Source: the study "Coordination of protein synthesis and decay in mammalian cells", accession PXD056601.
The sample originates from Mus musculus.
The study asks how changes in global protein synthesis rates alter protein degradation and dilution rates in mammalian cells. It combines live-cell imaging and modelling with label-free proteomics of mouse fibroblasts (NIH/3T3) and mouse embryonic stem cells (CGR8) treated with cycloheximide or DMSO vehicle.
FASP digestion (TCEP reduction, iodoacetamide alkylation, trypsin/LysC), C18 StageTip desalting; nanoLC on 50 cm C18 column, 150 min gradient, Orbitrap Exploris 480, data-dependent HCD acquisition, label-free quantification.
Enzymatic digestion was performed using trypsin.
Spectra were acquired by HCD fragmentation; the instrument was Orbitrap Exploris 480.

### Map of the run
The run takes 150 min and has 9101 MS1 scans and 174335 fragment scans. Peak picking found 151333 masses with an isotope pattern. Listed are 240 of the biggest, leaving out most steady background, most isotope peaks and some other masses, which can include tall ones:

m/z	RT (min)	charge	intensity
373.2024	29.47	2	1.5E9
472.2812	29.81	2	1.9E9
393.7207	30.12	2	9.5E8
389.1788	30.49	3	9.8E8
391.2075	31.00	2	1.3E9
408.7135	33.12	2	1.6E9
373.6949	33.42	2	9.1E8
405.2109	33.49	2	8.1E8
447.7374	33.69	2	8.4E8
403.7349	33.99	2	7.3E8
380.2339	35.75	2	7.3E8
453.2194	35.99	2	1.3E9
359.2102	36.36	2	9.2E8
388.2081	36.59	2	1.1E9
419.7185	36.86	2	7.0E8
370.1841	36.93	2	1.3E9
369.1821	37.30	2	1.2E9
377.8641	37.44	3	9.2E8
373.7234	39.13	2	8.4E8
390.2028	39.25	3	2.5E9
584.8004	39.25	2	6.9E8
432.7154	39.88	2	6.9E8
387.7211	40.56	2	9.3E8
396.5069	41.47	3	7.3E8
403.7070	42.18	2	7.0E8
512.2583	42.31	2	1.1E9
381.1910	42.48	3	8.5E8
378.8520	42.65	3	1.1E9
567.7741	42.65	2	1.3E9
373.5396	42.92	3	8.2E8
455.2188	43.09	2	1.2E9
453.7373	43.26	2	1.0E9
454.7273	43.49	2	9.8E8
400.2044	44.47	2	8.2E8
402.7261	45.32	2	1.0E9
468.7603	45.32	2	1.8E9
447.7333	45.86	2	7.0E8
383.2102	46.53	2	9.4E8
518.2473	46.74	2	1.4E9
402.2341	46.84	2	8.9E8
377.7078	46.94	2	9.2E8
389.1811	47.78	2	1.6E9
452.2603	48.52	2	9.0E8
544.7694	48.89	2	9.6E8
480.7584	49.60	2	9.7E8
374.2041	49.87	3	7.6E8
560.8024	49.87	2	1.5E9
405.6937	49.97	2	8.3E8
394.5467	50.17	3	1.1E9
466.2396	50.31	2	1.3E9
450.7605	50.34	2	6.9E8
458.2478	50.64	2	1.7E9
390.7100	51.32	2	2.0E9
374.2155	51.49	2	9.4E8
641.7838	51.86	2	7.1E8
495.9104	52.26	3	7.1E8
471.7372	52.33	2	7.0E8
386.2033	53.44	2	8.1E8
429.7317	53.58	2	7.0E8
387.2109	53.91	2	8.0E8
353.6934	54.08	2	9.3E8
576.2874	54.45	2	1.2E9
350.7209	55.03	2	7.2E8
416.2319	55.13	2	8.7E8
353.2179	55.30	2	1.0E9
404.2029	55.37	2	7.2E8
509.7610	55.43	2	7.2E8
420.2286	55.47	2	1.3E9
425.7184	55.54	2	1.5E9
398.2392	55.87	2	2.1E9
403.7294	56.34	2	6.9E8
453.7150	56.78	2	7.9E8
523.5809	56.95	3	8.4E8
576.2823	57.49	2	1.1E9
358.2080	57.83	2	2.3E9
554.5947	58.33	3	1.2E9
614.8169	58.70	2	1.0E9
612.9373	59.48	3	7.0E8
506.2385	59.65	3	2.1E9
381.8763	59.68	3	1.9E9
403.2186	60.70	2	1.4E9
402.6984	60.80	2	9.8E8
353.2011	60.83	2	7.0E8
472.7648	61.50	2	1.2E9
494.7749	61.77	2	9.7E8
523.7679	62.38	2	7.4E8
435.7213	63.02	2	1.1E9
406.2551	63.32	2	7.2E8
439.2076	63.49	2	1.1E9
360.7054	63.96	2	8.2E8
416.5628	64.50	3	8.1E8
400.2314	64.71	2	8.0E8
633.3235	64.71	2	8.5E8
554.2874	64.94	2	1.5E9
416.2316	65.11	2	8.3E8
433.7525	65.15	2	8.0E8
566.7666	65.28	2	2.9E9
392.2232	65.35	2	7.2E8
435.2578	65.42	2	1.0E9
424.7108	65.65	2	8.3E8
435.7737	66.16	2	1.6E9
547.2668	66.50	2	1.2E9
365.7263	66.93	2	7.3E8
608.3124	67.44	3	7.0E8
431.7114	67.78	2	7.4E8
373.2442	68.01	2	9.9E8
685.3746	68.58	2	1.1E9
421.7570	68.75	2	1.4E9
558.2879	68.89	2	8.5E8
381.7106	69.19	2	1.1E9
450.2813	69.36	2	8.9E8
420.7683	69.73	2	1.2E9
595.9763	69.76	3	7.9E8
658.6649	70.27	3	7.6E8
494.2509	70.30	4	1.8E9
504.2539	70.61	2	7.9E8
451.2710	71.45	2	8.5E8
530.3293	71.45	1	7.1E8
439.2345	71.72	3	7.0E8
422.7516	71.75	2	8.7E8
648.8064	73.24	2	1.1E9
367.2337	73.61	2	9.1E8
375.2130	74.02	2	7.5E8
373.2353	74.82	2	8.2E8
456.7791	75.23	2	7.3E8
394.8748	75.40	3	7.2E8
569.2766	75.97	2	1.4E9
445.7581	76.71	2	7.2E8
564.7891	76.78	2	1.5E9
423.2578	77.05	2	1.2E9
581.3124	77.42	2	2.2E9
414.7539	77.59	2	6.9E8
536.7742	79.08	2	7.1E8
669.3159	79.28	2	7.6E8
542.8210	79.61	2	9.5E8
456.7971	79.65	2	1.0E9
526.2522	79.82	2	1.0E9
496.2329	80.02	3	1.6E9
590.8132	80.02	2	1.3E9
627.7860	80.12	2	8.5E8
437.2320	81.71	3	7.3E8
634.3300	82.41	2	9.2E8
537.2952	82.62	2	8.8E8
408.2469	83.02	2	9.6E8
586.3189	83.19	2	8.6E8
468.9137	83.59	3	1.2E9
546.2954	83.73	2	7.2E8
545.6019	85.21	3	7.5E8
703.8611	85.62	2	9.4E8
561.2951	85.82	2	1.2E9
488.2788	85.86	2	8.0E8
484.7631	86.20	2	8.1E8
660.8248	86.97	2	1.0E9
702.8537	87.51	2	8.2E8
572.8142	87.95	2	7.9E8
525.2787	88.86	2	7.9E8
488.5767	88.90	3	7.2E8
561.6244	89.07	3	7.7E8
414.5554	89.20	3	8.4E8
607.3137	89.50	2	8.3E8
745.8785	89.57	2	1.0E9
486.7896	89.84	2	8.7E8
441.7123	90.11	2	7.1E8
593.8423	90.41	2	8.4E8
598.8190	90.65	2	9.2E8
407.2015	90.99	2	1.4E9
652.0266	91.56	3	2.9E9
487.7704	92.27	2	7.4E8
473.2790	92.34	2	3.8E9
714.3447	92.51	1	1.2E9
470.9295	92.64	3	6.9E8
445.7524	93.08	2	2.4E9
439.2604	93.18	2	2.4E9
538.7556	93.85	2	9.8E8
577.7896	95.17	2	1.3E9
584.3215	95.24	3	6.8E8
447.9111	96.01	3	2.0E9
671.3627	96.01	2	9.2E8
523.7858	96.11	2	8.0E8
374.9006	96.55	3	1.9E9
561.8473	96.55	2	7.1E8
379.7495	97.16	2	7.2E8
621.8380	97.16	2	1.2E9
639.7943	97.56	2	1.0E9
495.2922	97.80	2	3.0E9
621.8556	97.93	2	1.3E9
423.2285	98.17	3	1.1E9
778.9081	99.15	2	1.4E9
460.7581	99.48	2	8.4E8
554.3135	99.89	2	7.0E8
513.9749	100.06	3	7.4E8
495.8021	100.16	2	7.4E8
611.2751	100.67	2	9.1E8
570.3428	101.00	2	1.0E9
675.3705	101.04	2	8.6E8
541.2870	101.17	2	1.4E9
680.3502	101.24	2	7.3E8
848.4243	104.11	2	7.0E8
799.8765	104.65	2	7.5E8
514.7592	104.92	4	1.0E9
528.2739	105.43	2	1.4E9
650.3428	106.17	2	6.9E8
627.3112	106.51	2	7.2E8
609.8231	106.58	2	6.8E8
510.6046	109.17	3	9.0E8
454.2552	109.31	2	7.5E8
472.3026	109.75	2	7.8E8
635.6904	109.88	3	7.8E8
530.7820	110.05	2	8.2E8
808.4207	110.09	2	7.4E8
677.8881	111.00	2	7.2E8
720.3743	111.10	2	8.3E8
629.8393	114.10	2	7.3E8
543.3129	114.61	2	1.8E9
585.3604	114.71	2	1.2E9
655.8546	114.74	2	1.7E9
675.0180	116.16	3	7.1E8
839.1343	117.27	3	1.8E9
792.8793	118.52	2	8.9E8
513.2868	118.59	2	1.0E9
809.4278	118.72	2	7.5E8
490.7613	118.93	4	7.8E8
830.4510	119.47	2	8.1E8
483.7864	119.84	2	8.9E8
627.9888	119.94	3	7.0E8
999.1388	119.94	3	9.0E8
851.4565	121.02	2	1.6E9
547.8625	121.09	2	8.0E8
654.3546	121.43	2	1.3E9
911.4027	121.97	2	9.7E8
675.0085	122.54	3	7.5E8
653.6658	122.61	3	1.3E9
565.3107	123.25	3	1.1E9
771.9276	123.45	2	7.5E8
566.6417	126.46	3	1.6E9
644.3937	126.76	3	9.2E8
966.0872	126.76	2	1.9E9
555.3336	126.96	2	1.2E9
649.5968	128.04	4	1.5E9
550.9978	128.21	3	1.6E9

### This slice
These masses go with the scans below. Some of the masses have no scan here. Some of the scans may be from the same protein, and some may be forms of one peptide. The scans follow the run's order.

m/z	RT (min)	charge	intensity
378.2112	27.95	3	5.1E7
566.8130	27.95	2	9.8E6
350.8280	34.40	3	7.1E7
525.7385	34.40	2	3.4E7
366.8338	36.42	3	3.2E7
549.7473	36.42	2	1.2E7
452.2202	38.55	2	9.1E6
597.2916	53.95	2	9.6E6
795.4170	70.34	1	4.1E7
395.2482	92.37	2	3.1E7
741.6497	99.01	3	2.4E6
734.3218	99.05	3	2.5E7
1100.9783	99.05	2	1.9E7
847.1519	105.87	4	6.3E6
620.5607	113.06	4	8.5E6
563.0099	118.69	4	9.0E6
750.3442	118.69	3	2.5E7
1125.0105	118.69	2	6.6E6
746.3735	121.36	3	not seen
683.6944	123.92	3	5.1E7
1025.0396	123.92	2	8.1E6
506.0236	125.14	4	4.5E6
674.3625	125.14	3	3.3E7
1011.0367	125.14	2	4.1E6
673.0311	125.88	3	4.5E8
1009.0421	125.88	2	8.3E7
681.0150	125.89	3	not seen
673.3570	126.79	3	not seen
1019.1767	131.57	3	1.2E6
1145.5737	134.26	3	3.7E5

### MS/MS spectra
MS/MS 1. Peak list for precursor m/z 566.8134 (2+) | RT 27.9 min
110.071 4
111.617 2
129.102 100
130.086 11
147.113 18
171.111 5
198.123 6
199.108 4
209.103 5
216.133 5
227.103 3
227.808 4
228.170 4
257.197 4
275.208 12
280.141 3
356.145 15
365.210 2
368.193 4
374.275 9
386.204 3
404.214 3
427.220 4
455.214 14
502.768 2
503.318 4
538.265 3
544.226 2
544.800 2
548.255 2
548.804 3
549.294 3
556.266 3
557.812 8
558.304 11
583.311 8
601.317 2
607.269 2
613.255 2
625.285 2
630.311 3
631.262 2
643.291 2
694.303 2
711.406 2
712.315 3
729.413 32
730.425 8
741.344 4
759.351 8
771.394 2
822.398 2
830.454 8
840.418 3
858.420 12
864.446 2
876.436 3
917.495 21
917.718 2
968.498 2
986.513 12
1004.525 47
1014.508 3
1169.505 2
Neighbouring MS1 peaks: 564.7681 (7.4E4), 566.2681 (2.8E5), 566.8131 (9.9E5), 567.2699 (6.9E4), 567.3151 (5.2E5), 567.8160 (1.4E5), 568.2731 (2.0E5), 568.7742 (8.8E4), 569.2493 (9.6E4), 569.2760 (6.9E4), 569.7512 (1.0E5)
Fragment assignments: y1+ = 147.113, y2+ = 275.208, y3+ = 374.275, y4+ = 503.318, y6+ = 729.413, y6++ = 365.210, y7+ = 830.454, y8+ = 917.495, y9+ = 1004.525, y9++ = 502.768, b2+ = 216.133, b4+ = 404.214, b6+ = 630.311, b7+ = 759.351, b8+ = 858.420, b9+ = 986.513, y1-H2O+ = 129.102, y1-NH3+ = 130.086, y2-H2O+ = 257.197, y6-H2O+ = 711.406, b2-H2O+ = 198.123, b2-NH3+ = 199.108, b4-H2O+ = 386.204, b7-H2O+ = 741.344, b9-H2O+ = 968.498, parent-H2O++ = 557.812, parent-NH3++ = 558.304, int(PE) = 227.103, int(VK) = 228.170, int(PEE) = 356.145, int(PEEV) = 455.214, int(PEEVK) = 583.311
Peptide call: KSSTPEEVKK
Estimated confidence: 0.99
From: Cofilin-1 (Cfl1, P18760)

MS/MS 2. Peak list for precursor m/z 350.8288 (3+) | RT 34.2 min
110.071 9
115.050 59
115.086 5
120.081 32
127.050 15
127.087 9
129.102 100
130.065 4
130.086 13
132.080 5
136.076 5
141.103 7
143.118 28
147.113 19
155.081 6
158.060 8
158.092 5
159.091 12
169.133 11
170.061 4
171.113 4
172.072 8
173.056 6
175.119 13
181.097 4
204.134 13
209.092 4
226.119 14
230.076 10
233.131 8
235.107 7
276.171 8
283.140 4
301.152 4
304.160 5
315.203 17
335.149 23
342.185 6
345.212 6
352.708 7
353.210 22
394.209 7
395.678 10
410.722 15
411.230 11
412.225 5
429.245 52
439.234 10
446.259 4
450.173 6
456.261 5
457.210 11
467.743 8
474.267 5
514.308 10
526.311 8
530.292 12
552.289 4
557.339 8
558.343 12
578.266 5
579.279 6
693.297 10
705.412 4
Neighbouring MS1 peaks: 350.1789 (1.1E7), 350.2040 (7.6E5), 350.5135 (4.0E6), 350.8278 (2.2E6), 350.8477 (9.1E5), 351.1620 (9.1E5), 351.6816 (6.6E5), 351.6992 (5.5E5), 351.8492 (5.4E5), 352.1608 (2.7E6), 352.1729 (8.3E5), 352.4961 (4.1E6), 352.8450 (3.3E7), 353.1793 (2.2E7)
Fragment assignments: y1+ = 175.119, y2+ = 335.149, y3+ = 450.173, y4+ = 578.266, y5+ = 693.297, y6++ = 395.678, b5++ = 301.152, y1-NH3+ = 158.092, a2+ = 233.131
Peptide call: M(ox)LPDKDC(cam)R
Estimated confidence: 0.90
From: Cofilin-1 (Cfl1, P18760)

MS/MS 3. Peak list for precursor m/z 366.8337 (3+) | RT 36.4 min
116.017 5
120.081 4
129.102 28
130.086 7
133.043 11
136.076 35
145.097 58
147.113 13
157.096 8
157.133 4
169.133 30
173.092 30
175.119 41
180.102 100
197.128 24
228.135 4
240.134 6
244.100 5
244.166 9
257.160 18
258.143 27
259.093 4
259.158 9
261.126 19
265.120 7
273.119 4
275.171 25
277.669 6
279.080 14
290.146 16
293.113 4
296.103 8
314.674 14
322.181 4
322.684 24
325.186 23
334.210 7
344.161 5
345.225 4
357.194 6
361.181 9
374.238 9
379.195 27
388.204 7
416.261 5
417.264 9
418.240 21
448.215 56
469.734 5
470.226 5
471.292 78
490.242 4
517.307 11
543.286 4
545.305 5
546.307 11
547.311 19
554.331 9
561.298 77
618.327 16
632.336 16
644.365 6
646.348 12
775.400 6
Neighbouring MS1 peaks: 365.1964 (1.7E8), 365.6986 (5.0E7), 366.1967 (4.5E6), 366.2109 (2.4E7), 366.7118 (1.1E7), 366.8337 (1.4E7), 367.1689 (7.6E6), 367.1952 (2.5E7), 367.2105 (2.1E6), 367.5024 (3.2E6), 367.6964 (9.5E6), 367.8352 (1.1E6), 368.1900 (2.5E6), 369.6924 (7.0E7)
Fragment assignments: y1+ = 175.119, y2+ = 290.146, y3+ = 418.240, y4+ = 517.307, y4++ = 259.158, y5+ = 646.348, y6+ = 775.400, y6++ = 388.204, y7++ = 469.734, y2-NH3+ = 273.119, y5-H2O++ = 314.674, y6-H2O++ = 379.195, a1+ = 133.043, a2+ = 296.103, imm. Y = 136.076
Peptide call: C(cam)YEEVKDR
Estimated confidence: 0.99
From: Cofilin-1 (Cfl1, P18760)

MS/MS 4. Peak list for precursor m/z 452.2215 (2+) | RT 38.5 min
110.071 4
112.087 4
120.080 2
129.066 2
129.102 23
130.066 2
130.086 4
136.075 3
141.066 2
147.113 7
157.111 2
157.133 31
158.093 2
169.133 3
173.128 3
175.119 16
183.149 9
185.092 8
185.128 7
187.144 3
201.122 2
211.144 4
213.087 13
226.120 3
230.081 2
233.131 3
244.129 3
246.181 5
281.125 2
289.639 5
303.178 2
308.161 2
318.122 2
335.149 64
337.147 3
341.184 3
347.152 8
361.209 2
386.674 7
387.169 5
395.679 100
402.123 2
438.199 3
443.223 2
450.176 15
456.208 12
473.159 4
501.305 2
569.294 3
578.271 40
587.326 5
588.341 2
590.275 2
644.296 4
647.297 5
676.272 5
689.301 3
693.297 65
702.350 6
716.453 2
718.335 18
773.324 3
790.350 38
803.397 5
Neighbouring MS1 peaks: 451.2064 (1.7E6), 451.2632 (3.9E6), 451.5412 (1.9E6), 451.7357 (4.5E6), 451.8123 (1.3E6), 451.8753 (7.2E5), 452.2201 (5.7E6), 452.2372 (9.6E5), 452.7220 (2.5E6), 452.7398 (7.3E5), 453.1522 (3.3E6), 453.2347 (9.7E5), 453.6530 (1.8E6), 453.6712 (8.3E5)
Compared with scan 2, the neutral mass is about 147.04 Da lighter. Recurring here: that scan's y1+, y2+, y3+, y4+, y5+ and y6++.
Fragment assignments: y1+ = 175.119, y2+ = 335.149, y3+ = 450.176, y4+ = 578.271, y4++ = 289.639, y5+ = 693.297, y5++ = 347.152, y6+ = 790.350, y6++ = 395.679, b2+ = 211.144, b5+ = 569.294, y1-NH3+ = 158.093, y2-NH3+ = 318.122, y4-NH3++ = 281.125, y5-NH3+ = 676.272, y6-NH3+ = 773.324, y6-H2O++ = 386.674, y6-NH3++ = 387.169, b3-H2O+ = 308.161, a2+ = 183.149, int(PD-CO) = 185.092, int(PD) = 213.087, int(DK) = 244.129, int(PDK) = 341.184, int(PDKD) = 456.208, imm. R-NH3 = 112.087
Peptide call: LPDKDC(cam)R
Estimated confidence: 0.99
From: Cofilin-1 (Cfl1, P18760)

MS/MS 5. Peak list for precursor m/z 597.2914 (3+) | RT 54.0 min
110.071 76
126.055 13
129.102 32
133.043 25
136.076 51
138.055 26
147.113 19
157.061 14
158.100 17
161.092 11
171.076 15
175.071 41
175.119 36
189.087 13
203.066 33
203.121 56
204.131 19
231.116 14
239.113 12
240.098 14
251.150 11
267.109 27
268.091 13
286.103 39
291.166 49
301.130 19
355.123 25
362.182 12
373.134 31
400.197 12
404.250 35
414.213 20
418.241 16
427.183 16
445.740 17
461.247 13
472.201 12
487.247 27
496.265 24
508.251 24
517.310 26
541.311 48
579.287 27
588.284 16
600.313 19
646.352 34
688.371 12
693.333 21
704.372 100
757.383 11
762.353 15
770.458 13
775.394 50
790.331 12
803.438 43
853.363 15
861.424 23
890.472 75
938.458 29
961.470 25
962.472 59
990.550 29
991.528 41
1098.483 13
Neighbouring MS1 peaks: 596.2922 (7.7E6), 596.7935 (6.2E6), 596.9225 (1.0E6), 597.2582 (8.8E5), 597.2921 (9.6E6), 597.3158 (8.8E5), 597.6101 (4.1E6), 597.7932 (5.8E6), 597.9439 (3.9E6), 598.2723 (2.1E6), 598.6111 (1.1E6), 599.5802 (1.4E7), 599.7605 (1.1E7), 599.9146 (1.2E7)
Fragment assignments: y1+ = 175.119, y3+ = 418.241, y4+ = 517.310, b2+ = 267.109, b4+ = 508.251, b5+ = 579.287, b6+ = 693.333, b7+ = 853.363, b7++ = 427.183, b3-H2O+ = 362.182, a2+ = 239.113, imm. H = 110.071, imm. C(cam) = 133.043, imm. Y = 136.076
Peptide call: HELQANC(cam)YEKVKDR
Estimated confidence: 0.98
From: a variant or close relative of Cofilin-1 (Cfl1, P18760)

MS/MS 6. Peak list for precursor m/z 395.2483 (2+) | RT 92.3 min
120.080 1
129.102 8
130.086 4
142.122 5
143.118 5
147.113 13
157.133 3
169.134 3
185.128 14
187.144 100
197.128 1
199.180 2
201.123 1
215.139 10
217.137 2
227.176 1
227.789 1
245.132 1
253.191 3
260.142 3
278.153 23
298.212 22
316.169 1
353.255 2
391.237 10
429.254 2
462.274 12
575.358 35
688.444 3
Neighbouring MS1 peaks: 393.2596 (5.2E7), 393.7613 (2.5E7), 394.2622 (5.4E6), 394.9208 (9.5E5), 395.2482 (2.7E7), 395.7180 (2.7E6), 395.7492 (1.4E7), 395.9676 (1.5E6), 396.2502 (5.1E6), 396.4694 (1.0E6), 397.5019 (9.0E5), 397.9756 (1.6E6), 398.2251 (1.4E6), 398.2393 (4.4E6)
Fragment assignments: y1+ = 147.113, y2+ = 278.153, y3+ = 391.237, y4+ = 462.274, y5+ = 575.358, y6+ = 688.444, b2+ = 215.139, y1-H2O+ = 129.102, y1-NH3+ = 130.086, y2-H2O+ = 260.142, b2-H2O+ = 197.128, a2+ = 187.144, int(LA-CO) = 157.133, int(LA) = 185.128, int(IL-CO) = 199.180, int(LM-CO) = 217.137, int(IL) = 227.176, int(LM) = 245.132, int(ILA) = 298.212, int(ALM) = 316.169, int(LALM) = 429.254
Peptide call: TILALMK
Estimated confidence: 0.99
From: Annexin A11 (Anxa11, P97384)

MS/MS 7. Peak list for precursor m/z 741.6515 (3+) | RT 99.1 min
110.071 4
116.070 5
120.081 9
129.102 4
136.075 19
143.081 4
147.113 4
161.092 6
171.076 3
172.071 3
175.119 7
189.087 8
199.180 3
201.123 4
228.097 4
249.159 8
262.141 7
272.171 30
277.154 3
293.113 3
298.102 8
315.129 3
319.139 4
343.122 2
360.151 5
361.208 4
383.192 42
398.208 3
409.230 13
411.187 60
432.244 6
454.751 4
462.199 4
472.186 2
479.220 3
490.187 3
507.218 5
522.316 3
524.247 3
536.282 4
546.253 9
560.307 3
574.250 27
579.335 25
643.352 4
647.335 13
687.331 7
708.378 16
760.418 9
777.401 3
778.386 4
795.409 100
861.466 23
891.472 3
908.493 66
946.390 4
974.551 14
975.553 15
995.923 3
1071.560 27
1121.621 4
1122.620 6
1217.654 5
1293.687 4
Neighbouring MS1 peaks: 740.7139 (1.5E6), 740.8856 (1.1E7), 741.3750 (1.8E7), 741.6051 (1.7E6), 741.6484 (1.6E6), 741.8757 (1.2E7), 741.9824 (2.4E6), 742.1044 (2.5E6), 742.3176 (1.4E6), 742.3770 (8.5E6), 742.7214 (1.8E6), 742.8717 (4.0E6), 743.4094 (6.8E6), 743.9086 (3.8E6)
Fragment assignments: none made
Peptide call: none found

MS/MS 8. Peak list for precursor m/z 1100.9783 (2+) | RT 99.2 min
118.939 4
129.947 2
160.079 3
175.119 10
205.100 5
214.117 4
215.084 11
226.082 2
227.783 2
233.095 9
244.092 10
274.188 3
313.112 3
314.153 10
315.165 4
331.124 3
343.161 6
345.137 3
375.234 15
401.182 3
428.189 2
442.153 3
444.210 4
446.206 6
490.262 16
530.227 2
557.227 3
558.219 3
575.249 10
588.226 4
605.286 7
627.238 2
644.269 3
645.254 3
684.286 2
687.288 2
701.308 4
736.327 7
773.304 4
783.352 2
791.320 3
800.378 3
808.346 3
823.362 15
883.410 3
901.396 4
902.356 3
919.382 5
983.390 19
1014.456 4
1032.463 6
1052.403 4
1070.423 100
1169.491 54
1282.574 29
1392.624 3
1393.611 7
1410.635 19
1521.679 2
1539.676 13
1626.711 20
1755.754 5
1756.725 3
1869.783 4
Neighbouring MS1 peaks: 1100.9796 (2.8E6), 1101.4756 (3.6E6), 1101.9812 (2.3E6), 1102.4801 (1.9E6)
Fragment assignments: y1+ = 175.119, y2+ = 274.188, y3+ = 375.234, y4+ = 490.262, y5+ = 605.286, y6+ = 736.327, y7+ = 823.362, y8+ = 983.390, y9+ = 1070.423, y10+ = 1169.491, y11+ = 1282.574, y12+ = 1410.635, y13+ = 1539.676, y14+ = 1626.711, y15+ = 1755.754, y16+ = 1869.783, b2+ = 233.095, b4+ = 446.206, b5+ = 575.249, b7+ = 791.320, b8+ = 919.382, b9+ = 1032.463, y9-H2O+ = 1052.403, y12-H2O+ = 1392.624, y12-NH3+ = 1393.611, y13-H2O+ = 1521.679, b2-H2O+ = 215.084, b3-H2O+ = 314.153, b5-NH3+ = 558.219, b6-H2O+ = 644.269, b6-NH3+ = 645.254, b8-NH3+ = 902.356, b9-H2O+ = 1014.456, a2+ = 205.100, int(VN) = 214.117, int(NE-H2O) = 226.082, int(NE) = 244.092, int(NES-H2O) = 313.112, int(TVN) = 315.165, int(NES) = 331.124, int(VNE) = 343.161, int(SEQ) = 345.137, int(TVNE) = 444.210
Peptide call: MTVNESEQLVSC(cam)SMDDTVR
Estimated confidence: 0.99
From: WD repeat-containing protein 1 (Wdr1, O88342)

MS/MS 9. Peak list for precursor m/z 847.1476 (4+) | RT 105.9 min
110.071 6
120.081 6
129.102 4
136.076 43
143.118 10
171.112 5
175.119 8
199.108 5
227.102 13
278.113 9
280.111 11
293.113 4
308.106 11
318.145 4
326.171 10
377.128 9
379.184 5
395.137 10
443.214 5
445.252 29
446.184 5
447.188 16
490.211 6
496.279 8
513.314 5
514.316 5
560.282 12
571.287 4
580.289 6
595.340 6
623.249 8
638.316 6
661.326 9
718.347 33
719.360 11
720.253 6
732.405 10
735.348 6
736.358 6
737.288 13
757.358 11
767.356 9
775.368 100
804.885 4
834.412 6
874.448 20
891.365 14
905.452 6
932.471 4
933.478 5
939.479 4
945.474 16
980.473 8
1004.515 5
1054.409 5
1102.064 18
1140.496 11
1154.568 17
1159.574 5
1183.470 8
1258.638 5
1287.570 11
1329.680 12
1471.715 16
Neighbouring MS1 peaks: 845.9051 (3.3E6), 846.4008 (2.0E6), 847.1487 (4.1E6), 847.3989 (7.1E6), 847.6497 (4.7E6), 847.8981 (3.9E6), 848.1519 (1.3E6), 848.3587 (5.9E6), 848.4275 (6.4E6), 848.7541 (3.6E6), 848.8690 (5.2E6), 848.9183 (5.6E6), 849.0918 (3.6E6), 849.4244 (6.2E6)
Fragment assignments: y1+ = 175.119, y4+ = 445.252, y5+ = 560.282, y6+ = 661.326, y7+ = 718.347, y8+ = 775.368, y10+ = 945.474, y16+ = 1471.715, y16++ = 736.358, y17++ = 804.885, y20++ = 939.479, y23++ = 1102.064, b2+ = 308.106, b3+ = 395.137, b5+ = 623.249, b6+ = 737.288, b8+ = 891.365, b10+ = 1183.470, y8-H2O+ = 757.358, y8-H2O++ = 379.184, b3-H2O+ = 377.128, b4-H2O+ = 490.211, a2+ = 280.111, int(VA-CO) = 143.118, int(VA) = 171.112, int(EP-CO) = 199.108, int(EP) = 227.102, int(YE) = 293.113, int(PGY) = 318.145, int(PEV) = 326.171, int(PGYE) = 447.188, int(PEVVA) = 496.279, int(PEVVAV) = 595.340, imm. H = 110.071, imm. F = 120.081, imm. Y = 136.076
Peptide call: C(cam)FSIDNPGYEPEVVAVHPGGDTVAVGGTDGNVR
Estimated confidence: 0.99
From: WD repeat-containing protein 1 (Wdr1, O88342)

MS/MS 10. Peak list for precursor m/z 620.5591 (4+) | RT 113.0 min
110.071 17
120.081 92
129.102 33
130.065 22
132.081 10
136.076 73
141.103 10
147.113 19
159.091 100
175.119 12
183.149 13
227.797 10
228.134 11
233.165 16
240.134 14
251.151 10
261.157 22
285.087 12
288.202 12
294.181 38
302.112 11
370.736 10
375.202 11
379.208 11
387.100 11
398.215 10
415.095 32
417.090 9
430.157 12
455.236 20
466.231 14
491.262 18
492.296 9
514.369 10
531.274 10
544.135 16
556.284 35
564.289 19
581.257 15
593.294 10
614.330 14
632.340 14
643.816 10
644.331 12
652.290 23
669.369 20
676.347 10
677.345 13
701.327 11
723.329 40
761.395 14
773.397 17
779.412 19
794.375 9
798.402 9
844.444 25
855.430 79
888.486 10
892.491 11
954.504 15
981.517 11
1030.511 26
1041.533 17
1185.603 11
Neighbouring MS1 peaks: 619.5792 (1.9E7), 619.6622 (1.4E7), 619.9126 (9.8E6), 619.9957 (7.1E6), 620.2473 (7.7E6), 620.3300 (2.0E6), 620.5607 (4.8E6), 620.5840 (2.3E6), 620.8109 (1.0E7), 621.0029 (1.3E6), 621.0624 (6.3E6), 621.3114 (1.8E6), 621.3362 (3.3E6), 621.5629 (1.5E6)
Fragment assignments: y1+ = 147.113, y2+ = 261.157, y3+ = 398.215, y4+ = 455.236, y5+ = 556.284, y6+ = 669.369, y7+ = 798.402, y8+ = 855.430, y9+ = 954.504, y10+ = 1041.533, y12+ = 1185.603, y12++ = 593.294, y13++ = 643.816, y14++ = 701.327, y15++ = 794.375, b6+ = 632.340, b7+ = 779.412, b8+ = 892.491, b12++ = 676.347, y1-H2O+ = 129.102, b2-H2O+ = 240.134, b6-H2O+ = 614.330, b7-H2O+ = 761.395, b9-NH3++ = 531.274, int(GAV) = 228.134, int(WD) = 302.112, int(FGAV) = 375.202, imm. H = 110.071, imm. F = 120.081, imm. W = 159.091
Peptide call: EKFGAVFLWDTGSSVGEITGHNK
Estimated confidence: 0.99
From: WD repeat-containing protein 1 (Wdr1, O88342)

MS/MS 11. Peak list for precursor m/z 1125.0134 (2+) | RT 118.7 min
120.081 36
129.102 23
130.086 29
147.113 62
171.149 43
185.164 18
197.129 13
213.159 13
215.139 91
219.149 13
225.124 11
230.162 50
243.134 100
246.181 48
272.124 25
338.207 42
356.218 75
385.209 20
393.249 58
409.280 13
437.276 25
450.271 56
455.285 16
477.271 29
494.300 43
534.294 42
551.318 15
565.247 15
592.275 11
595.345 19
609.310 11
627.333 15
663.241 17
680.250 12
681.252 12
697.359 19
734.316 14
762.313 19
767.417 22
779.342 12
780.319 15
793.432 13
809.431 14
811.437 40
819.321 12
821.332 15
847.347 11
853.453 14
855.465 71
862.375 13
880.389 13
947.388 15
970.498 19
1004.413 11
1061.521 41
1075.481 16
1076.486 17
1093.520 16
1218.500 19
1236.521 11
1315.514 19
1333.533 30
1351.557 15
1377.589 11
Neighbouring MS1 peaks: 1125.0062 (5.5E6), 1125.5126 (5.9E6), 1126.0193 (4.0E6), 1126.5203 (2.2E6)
Fragment assignments: y1+ = 147.113, y2+ = 246.181, y3+ = 393.249, y4+ = 494.300, y5+ = 595.345, y7+ = 855.465, b2+ = 243.134, b3+ = 356.218, b4+ = 455.285, b6+ = 680.250, y1-H2O+ = 129.102, y1-NH3+ = 130.086, y4-NH3+ = 477.271, b2-H2O+ = 225.124, b3-H2O+ = 338.207, b4-H2O+ = 437.276, a2+ = 215.139, int(LV-CO) = 185.164, int(LV) = 213.159, imm. F = 120.081
Peptide call: EILVGDVGQTVDDPYTTFVK with an iron(III) ion in place of three protons (+52.911 Da) (unlocalised)
Estimated confidence: 0.90
From: Cofilin-1 (Cfl1, P18760)

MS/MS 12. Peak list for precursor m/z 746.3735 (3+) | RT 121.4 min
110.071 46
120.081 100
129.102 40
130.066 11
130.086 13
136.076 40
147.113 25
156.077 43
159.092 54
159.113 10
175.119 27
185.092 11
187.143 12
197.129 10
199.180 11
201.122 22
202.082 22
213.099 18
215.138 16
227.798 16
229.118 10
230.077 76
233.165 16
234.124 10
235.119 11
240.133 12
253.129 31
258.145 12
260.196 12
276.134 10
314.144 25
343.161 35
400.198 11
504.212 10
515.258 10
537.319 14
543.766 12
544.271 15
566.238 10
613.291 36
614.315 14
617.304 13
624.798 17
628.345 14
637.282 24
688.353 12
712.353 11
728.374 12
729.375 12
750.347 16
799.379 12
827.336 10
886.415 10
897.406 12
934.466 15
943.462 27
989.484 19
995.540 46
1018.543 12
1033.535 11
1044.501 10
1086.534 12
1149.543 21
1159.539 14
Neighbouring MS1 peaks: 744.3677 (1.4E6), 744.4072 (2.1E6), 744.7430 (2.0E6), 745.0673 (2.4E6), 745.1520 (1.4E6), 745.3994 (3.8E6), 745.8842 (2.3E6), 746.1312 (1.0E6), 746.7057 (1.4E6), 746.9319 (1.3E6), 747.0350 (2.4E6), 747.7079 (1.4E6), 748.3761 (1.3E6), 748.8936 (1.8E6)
Fragment assignments: y1+ = 156.077, y2+ = 213.099, y3+ = 314.144, y6+ = 613.291, y7+ = 712.353, y8+ = 799.379, y8++ = 400.198, y9+ = 886.415, y10+ = 943.462, y11+ = 1044.501, y12+ = 1159.539, b2+ = 258.145, b2-H2O+ = 240.133, b5-H2O+ = 515.258, b17-NH3++ = 897.406, int(FGA) = 276.134, imm. H = 110.071, imm. F = 120.081, imm. W = 159.092
Peptide call: EKFGAVFLWDTGSSVGEITGH
Estimated confidence: 0.90
From: WD repeat-containing protein 1 (Wdr1, O88342)

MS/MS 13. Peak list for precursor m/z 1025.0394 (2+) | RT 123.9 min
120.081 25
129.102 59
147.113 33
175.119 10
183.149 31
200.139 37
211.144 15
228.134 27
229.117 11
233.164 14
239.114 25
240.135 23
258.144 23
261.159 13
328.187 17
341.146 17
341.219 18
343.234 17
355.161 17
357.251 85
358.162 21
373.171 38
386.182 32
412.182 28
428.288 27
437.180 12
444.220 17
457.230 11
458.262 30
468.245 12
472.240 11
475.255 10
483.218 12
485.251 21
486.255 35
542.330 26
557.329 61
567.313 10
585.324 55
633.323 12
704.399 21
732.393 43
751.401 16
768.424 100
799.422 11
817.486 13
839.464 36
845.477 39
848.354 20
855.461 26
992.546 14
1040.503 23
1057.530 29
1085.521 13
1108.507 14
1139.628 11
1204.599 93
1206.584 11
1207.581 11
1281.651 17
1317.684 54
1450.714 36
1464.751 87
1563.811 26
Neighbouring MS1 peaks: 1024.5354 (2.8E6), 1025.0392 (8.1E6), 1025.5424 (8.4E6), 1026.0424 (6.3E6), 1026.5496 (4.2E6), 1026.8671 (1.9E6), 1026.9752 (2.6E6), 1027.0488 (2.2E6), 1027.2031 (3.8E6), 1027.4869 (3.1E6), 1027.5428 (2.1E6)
Fragment assignments: y1+ = 147.113, y3+ = 357.251, y4+ = 428.288, y5+ = 542.330, y7+ = 768.424, y8+ = 839.464, y9+ = 1057.530, y10+ = 1204.599, y11+ = 1317.684, y12+ = 1464.751, y13+ = 1563.811, b2+ = 258.144, b3+ = 373.171, b4+ = 486.255, b5+ = 585.324, b6+ = 732.393, b7+ = 845.477, b8+ = 992.546, b10+ = 1281.651, y1-H2O+ = 129.102, y7-NH3+ = 751.401, y9-NH3+ = 1040.503, b2-H2O+ = 240.135, b3-H2O+ = 355.161, b4-H2O+ = 468.245, b5-H2O+ = 567.313, a4+ = 458.262, a5+ = 557.329, a6+ = 704.399, a7+ = 817.486, int(PL-CO) = 183.149, int(PL) = 211.144, int(DL) = 229.117, int(FI-CO) = 233.164, int(FI) = 261.159, int(DLV) = 328.187, int(PEN) = 341.146, int(EDL) = 358.162, int(APEN) = 412.182, int(FW(diox)A) = 437.180, int(EDLV) = 457.230, int(DLVF) = 475.255, imm. F = 120.081
Peptide call: KEDLVFIFW(diox)APENAPLK
Estimated confidence: 0.90
From: Cofilin-1 (Cfl1, P18760)

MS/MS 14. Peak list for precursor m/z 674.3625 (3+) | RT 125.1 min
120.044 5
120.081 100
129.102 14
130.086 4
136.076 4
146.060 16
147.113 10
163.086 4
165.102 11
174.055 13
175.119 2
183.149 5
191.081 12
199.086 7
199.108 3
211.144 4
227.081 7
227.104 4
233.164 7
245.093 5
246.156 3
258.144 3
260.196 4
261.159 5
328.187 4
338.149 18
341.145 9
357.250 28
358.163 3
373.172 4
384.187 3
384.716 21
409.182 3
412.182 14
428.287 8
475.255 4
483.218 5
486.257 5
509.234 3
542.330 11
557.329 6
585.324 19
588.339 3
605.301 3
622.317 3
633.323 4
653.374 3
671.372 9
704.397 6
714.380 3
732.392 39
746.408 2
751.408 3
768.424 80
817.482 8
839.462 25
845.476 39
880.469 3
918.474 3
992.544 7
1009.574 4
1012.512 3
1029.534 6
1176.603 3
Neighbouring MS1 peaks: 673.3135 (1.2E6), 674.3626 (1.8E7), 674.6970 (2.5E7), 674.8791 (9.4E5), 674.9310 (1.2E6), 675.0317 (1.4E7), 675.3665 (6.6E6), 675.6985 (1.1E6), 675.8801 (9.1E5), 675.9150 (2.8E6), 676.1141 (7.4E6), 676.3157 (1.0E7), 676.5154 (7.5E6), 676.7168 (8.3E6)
Relative to scan 13, this peptide measures about 28.00 Da lighter. The peaks in common include scan 13's b7+, b8+, y1+, y3+, y4+, y5+, y7+ and y8+. Shifted by that mass: scan 13's y9+ to 1029.534, y10+ to 1176.603.
Fragment assignments: y1+ = 147.113, y2+ = 260.196, y3+ = 357.250, y4+ = 428.287, y5+ = 542.330, y6+ = 671.372, y7+ = 768.424, y7++ = 384.716, y8+ = 839.462, y9+ = 1029.534, y10+ = 1176.603, b2+ = 258.144, b3+ = 373.172, b4+ = 486.257, b5+ = 585.324, b6+ = 732.392, b7+ = 845.476, b8+ = 992.544, y1-H2O+ = 129.102, y1-NH3+ = 130.086, y9-NH3+ = 1012.512, b6-H2O+ = 714.380, a5+ = 557.329, a6+ = 704.397, a7+ = 817.482, int(PL-CO) = 183.149, int(PE-CO) = 199.108, int(PL) = 211.144, int(PE) = 227.104, int(FI-CO) = 233.164, int(FI) = 261.159, int(DLV) = 328.187, int(FW(kyn)) = 338.149, int(PEN) = 341.145, int(EDL) = 358.163, int(APEN) = 412.182, int(DLVF) = 475.255, int(PENAP) = 509.234, int(PENAPL) = 622.317, imm. F = 120.081
Peptide call: KEDLVFIFW(kyn)APENAPLK
Estimated confidence: 0.90
From: Cofilin-1 (Cfl1, P18760)

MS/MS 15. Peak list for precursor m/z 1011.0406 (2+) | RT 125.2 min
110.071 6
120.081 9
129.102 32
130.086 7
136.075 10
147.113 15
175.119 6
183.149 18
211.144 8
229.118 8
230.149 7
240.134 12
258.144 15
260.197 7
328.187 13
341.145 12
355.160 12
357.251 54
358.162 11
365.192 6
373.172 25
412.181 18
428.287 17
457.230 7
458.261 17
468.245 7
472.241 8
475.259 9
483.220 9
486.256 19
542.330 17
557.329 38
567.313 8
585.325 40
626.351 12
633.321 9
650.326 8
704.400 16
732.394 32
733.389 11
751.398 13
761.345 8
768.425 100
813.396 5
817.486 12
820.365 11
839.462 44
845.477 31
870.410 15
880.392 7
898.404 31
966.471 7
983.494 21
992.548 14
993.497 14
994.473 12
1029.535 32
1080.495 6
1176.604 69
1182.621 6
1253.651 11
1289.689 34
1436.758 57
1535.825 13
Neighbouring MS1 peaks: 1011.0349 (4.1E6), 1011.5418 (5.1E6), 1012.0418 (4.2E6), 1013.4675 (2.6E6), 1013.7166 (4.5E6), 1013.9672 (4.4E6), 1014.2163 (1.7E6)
Same neutral mass as scan 14, in a different charge state and at about the same time. The peaks in common include scan 14's y2+, y3+, y4+, y5+, y7+, y8+, y9+ and y10+.
Fragment assignments: y1+ = 147.113, y2+ = 260.197, y3+ = 357.251, y4+ = 428.287, y5+ = 542.330, y7+ = 768.425, y8+ = 839.462, y9+ = 1029.535, y10+ = 1176.604, y11+ = 1289.689, y12+ = 1436.758, y13+ = 1535.825, b2+ = 258.144, b3+ = 373.172, b4+ = 486.256, b5+ = 585.325, b6+ = 732.394, b7+ = 845.477, b8+ = 992.548, b9+ = 1182.621, b10+ = 1253.651, y1-H2O+ = 129.102, y1-NH3+ = 130.086, y7-NH3+ = 751.398, b2-H2O+ = 240.134, b3-H2O+ = 355.160, b4-H2O+ = 468.245, b5-H2O+ = 567.313, a2+ = 230.149, a4+ = 458.261, a5+ = 557.329, a6+ = 704.400, a7+ = 817.486, int(PL-CO) = 183.149, int(PL) = 211.144, int(DL) = 229.118, int(DLV) = 328.187, int(PEN) = 341.145, int(EDL) = 358.162, int(APEN) = 412.181, int(EDLV) = 457.230, int(DLVF) = 475.259, imm. F = 120.081
Peptide call: KEDLVFIFW(kyn)APENAPLK
Estimated confidence: 0.90
From: Cofilin-1 (Cfl1, P18760)

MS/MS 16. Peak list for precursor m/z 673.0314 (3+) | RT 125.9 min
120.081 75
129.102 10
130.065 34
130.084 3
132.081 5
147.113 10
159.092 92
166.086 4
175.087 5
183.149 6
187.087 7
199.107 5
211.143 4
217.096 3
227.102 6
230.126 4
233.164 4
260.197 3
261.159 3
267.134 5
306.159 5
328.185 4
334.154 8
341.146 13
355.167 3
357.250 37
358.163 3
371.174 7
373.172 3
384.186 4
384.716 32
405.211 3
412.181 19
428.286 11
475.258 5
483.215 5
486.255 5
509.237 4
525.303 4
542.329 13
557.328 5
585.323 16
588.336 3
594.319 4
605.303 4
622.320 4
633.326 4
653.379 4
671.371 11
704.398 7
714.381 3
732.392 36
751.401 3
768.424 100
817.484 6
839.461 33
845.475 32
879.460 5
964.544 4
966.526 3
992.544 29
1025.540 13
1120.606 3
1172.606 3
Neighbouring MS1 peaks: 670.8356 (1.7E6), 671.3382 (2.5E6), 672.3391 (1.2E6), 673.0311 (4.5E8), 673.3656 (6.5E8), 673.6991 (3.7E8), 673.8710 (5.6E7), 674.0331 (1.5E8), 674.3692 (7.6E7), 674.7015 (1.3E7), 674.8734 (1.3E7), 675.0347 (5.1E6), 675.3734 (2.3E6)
Against scan 14, this peptide measures about 3.99 Da lighter. Recurring here: scan 14's y2+, y3+, y4+, y5+, y6+, y7+, y7++ and y8+. Moved by the same mass: that scan's y9+ to 1025.540, y10+ to 1172.606.
Fragment assignments: y1+ = 147.113, y2+ = 260.197, y3+ = 357.250, y4+ = 428.286, y5+ = 542.329, y6+ = 671.371, y7+ = 768.424, y7++ = 384.716, y8+ = 839.461, y9+ = 1025.540, y10+ = 1172.606, b3+ = 373.172, b3++ = 187.087, b4+ = 486.255, b5+ = 585.323, b6+ = 732.392, b7+ = 845.475, b8+ = 992.544, y1-H2O+ = 129.102, y5-NH3+ = 525.303, y7-NH3+ = 751.401, b6-H2O+ = 714.381, a5+ = 557.328, a6+ = 704.398, a7+ = 817.484, a8+ = 964.544, int(PL-CO) = 183.149, int(PE-CO) = 199.107, int(PL) = 211.143, int(PE) = 227.102, int(FI-CO) = 233.164, int(FI) = 261.159, int(FW-CO) = 306.159, int(DLV) = 328.185, int(FW) = 334.154, int(PEN) = 341.146, int(EDL) = 358.163, int(APEN) = 412.181, int(DLVF) = 475.258, int(PENAP) = 509.237, int(PENAPL) = 622.320, imm. F = 120.081, imm. W = 159.092
Peptide call: KEDLVFIFWAPENAPLK
Estimated confidence: 0.99
From: Cofilin-1 (Cfl1, P18760)

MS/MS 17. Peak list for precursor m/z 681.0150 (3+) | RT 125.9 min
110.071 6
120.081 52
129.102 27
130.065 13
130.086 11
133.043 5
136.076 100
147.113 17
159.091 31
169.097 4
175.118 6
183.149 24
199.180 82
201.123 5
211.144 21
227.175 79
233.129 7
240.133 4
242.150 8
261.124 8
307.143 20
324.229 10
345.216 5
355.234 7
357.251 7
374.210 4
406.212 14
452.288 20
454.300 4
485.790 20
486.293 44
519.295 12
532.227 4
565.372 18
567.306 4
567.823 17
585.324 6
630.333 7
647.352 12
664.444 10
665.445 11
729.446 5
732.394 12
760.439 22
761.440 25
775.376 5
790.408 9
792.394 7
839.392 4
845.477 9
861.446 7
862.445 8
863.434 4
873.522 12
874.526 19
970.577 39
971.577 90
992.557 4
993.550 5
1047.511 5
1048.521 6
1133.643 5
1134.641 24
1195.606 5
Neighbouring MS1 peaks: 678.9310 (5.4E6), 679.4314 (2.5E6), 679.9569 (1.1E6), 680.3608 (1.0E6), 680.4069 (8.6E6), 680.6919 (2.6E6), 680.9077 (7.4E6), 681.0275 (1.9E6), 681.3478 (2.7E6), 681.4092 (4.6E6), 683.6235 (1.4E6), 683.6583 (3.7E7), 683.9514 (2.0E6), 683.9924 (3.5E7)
Against scan 16, this peptide measures about 23.95 Da heavier. Recurring here: scan 16's b5+, b6+, b7+, b8+, y1+ and y3+.
Fragment assignments: y1+ = 147.113, y3+ = 357.251, y7+ = 792.394, y8+ = 863.434, b5+ = 585.324, b6+ = 732.394, b7+ = 845.477, b8+ = 992.557, y1-H2O+ = 129.102, y1-NH3+ = 130.086, b2-H2O+ = 240.133, b5-H2O+ = 567.306, imm. F = 120.081, imm. W = 159.091
Peptide call: KEDLVFIFWAPENAPLK and an aluminium ion in place of three protons (+23.958 Da), position not fixed by the fragments
Estimated confidence: 0.75
Lower-ranked matches: something else, 0.25
From: Cofilin-1 (Cfl1, P18760), if the peptide is right

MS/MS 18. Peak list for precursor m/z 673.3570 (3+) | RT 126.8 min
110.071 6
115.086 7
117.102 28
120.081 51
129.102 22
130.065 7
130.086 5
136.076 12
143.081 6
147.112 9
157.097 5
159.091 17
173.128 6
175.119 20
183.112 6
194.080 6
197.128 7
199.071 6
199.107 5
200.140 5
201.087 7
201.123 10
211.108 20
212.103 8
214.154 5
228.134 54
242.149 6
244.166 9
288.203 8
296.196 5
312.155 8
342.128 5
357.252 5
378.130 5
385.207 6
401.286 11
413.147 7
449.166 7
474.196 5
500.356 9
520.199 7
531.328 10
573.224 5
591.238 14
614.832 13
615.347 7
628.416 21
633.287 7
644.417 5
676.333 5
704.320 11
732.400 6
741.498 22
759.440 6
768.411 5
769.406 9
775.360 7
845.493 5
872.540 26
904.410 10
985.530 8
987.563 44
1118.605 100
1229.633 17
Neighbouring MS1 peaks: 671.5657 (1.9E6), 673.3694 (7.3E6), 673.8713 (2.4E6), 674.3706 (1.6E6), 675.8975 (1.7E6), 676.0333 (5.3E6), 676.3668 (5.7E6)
Fragment assignments: none made
Peptide call: no reliable match

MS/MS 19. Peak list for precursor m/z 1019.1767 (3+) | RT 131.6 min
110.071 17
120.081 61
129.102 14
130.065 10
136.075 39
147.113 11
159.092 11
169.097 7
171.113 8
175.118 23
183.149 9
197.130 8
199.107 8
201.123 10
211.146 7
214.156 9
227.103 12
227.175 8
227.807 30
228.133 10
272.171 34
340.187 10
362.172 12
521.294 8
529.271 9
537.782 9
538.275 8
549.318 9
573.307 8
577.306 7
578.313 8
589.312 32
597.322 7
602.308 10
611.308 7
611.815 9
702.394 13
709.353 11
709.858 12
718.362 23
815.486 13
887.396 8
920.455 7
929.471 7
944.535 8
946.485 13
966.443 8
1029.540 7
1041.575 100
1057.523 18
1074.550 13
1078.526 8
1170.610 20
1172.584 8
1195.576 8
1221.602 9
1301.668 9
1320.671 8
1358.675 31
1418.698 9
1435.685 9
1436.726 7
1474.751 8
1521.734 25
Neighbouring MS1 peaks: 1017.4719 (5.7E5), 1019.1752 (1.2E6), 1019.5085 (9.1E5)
Fragment assignments: y1+ = 175.118, y2+ = 272.171, y5+ = 589.312, y6+ = 702.394, y7+ = 815.486, y8+ = 944.535, y9+ = 1041.575, y9++ = 521.294, y10+ = 1170.610, y11+ = 1301.668, y12+ = 1358.675, y13+ = 1521.734, b5+ = 549.318, b8+ = 946.485, b9+ = 1074.550, b9++ = 537.782, b10+ = 1221.602, b10++ = 611.308, b11+ = 1320.671, b12+ = 1435.685, b12++ = 718.362, y10-NH3++ = 577.306, b8-NH3+ = 929.471, b9-NH3+ = 1057.523, b9-NH3++ = 529.271, b10-H2O++ = 602.308, b12-NH3+ = 1418.698, b12-H2O++ = 709.353, b12-NH3++ = 709.858, a2+ = 214.156, int(LG) = 171.113, int(VP) = 197.130, int(EP-CO) = 199.107, int(LS) = 201.123, int(EP) = 227.103, int(LL) = 227.175, int(PEL) = 340.187, int(FVD) = 362.172, imm. H = 110.071, imm. F = 120.081, imm. Y = 136.075, imm. W = 159.092, b10++ 13C = 611.815
Peptide call: QLGLHPNWQFVDVYGMEPELLSMVPR
Estimated confidence: 0.99
From: Ubiquitin carboxyl-terminal hydrolase isozyme L3 (Uchl3, Q9JKB1)

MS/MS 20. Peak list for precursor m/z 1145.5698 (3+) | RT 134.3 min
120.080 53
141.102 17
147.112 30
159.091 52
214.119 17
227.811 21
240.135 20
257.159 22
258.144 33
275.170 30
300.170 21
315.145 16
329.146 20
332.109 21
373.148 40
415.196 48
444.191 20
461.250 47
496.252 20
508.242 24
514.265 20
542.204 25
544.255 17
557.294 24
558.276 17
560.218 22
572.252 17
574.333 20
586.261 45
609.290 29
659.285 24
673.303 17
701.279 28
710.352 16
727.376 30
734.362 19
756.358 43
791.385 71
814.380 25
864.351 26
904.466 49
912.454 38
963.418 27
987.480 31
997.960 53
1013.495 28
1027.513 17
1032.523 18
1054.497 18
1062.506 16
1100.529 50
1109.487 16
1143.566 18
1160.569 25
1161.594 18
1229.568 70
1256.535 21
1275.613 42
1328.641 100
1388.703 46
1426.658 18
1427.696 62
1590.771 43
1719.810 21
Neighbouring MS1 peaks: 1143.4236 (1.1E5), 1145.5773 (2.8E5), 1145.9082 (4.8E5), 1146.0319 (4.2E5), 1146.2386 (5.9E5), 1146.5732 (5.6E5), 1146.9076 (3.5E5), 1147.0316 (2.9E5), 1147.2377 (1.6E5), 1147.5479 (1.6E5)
Fragment assignments: y1+ = 147.112, y2+ = 275.170, y3+ = 461.250, y4+ = 574.333, y5+ = 734.362, y6+ = 791.385, y7+ = 904.466, y8+ = 1032.523, y10+ = 1275.613, y11+ = 1388.703, y17++ = 987.480, b2+ = 300.170, b3+ = 415.196, b4+ = 514.265, b6+ = 727.376, b9+ = 1027.513, y2-H2O+ = 257.159, y2-NH3+ = 258.144, y9-NH3+ = 1143.566, b4-H2O+ = 496.252, b6-NH3+ = 710.352, int(DVN) = 329.146, int(PMGSNV) = 586.261, imm. F = 120.080, imm. W = 159.091
Peptide call: IWDVNVNSVVSTFPMGSNVLDQQLGC(cam)LWQK
Estimated confidence: 0.99
From: WD repeat-containing protein 1 (Wdr1, O88342)
Likely co-fragmented peptide: WGEAGAEYVVESTGVFTTMEK (2+, m/z 1146.03): b3+ = 373.148, y4+ = 508.242, y5+ = 609.290, y6+ = 756.358, b8+ = 864.351, y8+ = 912.454, b9+ = 963.418, y9+ = 1013.495, y10+ = 1100.529, y11+ = 1229.568, y12+ = 1328.641, y13+ = 1427.696, y14+ = 1590.771, y15+ = 1719.810

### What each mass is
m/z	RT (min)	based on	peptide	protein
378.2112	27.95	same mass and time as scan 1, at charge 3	KSSTPEEVKK	Cfl1
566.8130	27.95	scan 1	KSSTPEEVKK	Cfl1
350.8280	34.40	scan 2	M(ox)LPDKDC(cam)R	Cfl1
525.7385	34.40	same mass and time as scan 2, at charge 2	M(ox)LPDKDC(cam)R	Cfl1
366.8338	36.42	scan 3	C(cam)YEEVKDR	Cfl1
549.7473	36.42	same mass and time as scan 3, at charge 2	C(cam)YEEVKDR	Cfl1
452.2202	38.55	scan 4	LPDKDC(cam)R	Cfl1
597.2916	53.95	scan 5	HELQANC(cam)YEKVKDR	a variant or close relative of Cfl1
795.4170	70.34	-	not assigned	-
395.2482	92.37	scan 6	TILALMK	Anxa11
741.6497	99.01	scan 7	not assigned	-
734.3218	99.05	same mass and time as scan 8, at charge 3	MTVNESEQLVSC(cam)SMDDTVR	Wdr1
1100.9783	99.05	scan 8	MTVNESEQLVSC(cam)SMDDTVR	Wdr1
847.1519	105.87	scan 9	C(cam)FSIDNPGYEPEVVAVHPGGDTVAVGGTDGNVR	Wdr1
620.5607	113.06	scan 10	EKFGAVFLWDTGSSVGEITGHNK	Wdr1
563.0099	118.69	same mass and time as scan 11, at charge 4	EILVGDVGQTVDDPYTTFVK with an iron(III) ion in place of three protons (+52.911 Da); the site is not settled	Cfl1
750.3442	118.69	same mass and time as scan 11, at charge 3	EILVGDVGQTVDDPYTTFVK, carrying an iron(III) ion in place of three protons (+52.911 Da) at an undetermined site	Cfl1
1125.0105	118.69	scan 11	EILVGDVGQTVDDPYTTFVK and an iron(III) ion in place of three protons (+52.911 Da), position not fixed by the fragments	Cfl1
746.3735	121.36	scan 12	EKFGAVFLWDTGSSVGEITGH	Wdr1
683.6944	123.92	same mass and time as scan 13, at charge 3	KEDLVFIFW(diox)APENAPLK	Cfl1
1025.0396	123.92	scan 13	KEDLVFIFW(diox)APENAPLK	Cfl1
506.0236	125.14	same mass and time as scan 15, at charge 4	KEDLVFIFW(kyn)APENAPLK	Cfl1
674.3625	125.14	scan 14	KEDLVFIFW(kyn)APENAPLK	Cfl1
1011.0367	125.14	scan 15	KEDLVFIFW(kyn)APENAPLK	Cfl1
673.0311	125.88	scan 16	KEDLVFIFWAPENAPLK	Cfl1
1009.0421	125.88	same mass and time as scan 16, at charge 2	KEDLVFIFWAPENAPLK	Cfl1
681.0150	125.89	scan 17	KEDLVFIFWAPENAPLK, carrying an aluminium ion in place of three protons (+23.958 Da) at an undetermined site (uncertain)	Cfl1, if the peptide is right
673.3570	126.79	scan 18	not assigned	-
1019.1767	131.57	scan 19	QLGLHPNWQFVDVYGMEPELLSMVPR	Uchl3
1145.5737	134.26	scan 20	IWDVNVNSVVSTFPMGSNVLDQQLGC(cam)LWQK	Wdr1

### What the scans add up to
- Scans 1, 2, 3, 4, 5, 11, 13, 14, 15 and 16: 7 peptides of Cofilin-1 (Cfl1, P18760) or of its close relatives. Scan 17 may belong here too.
- Scans 8, 9, 10, 12 and 20: 5 peptides of WD repeat-containing protein 1 (Wdr1, O88342). These scans cover residues 125-147, 260-289, 371-389 and 438-470 of its 606 residues.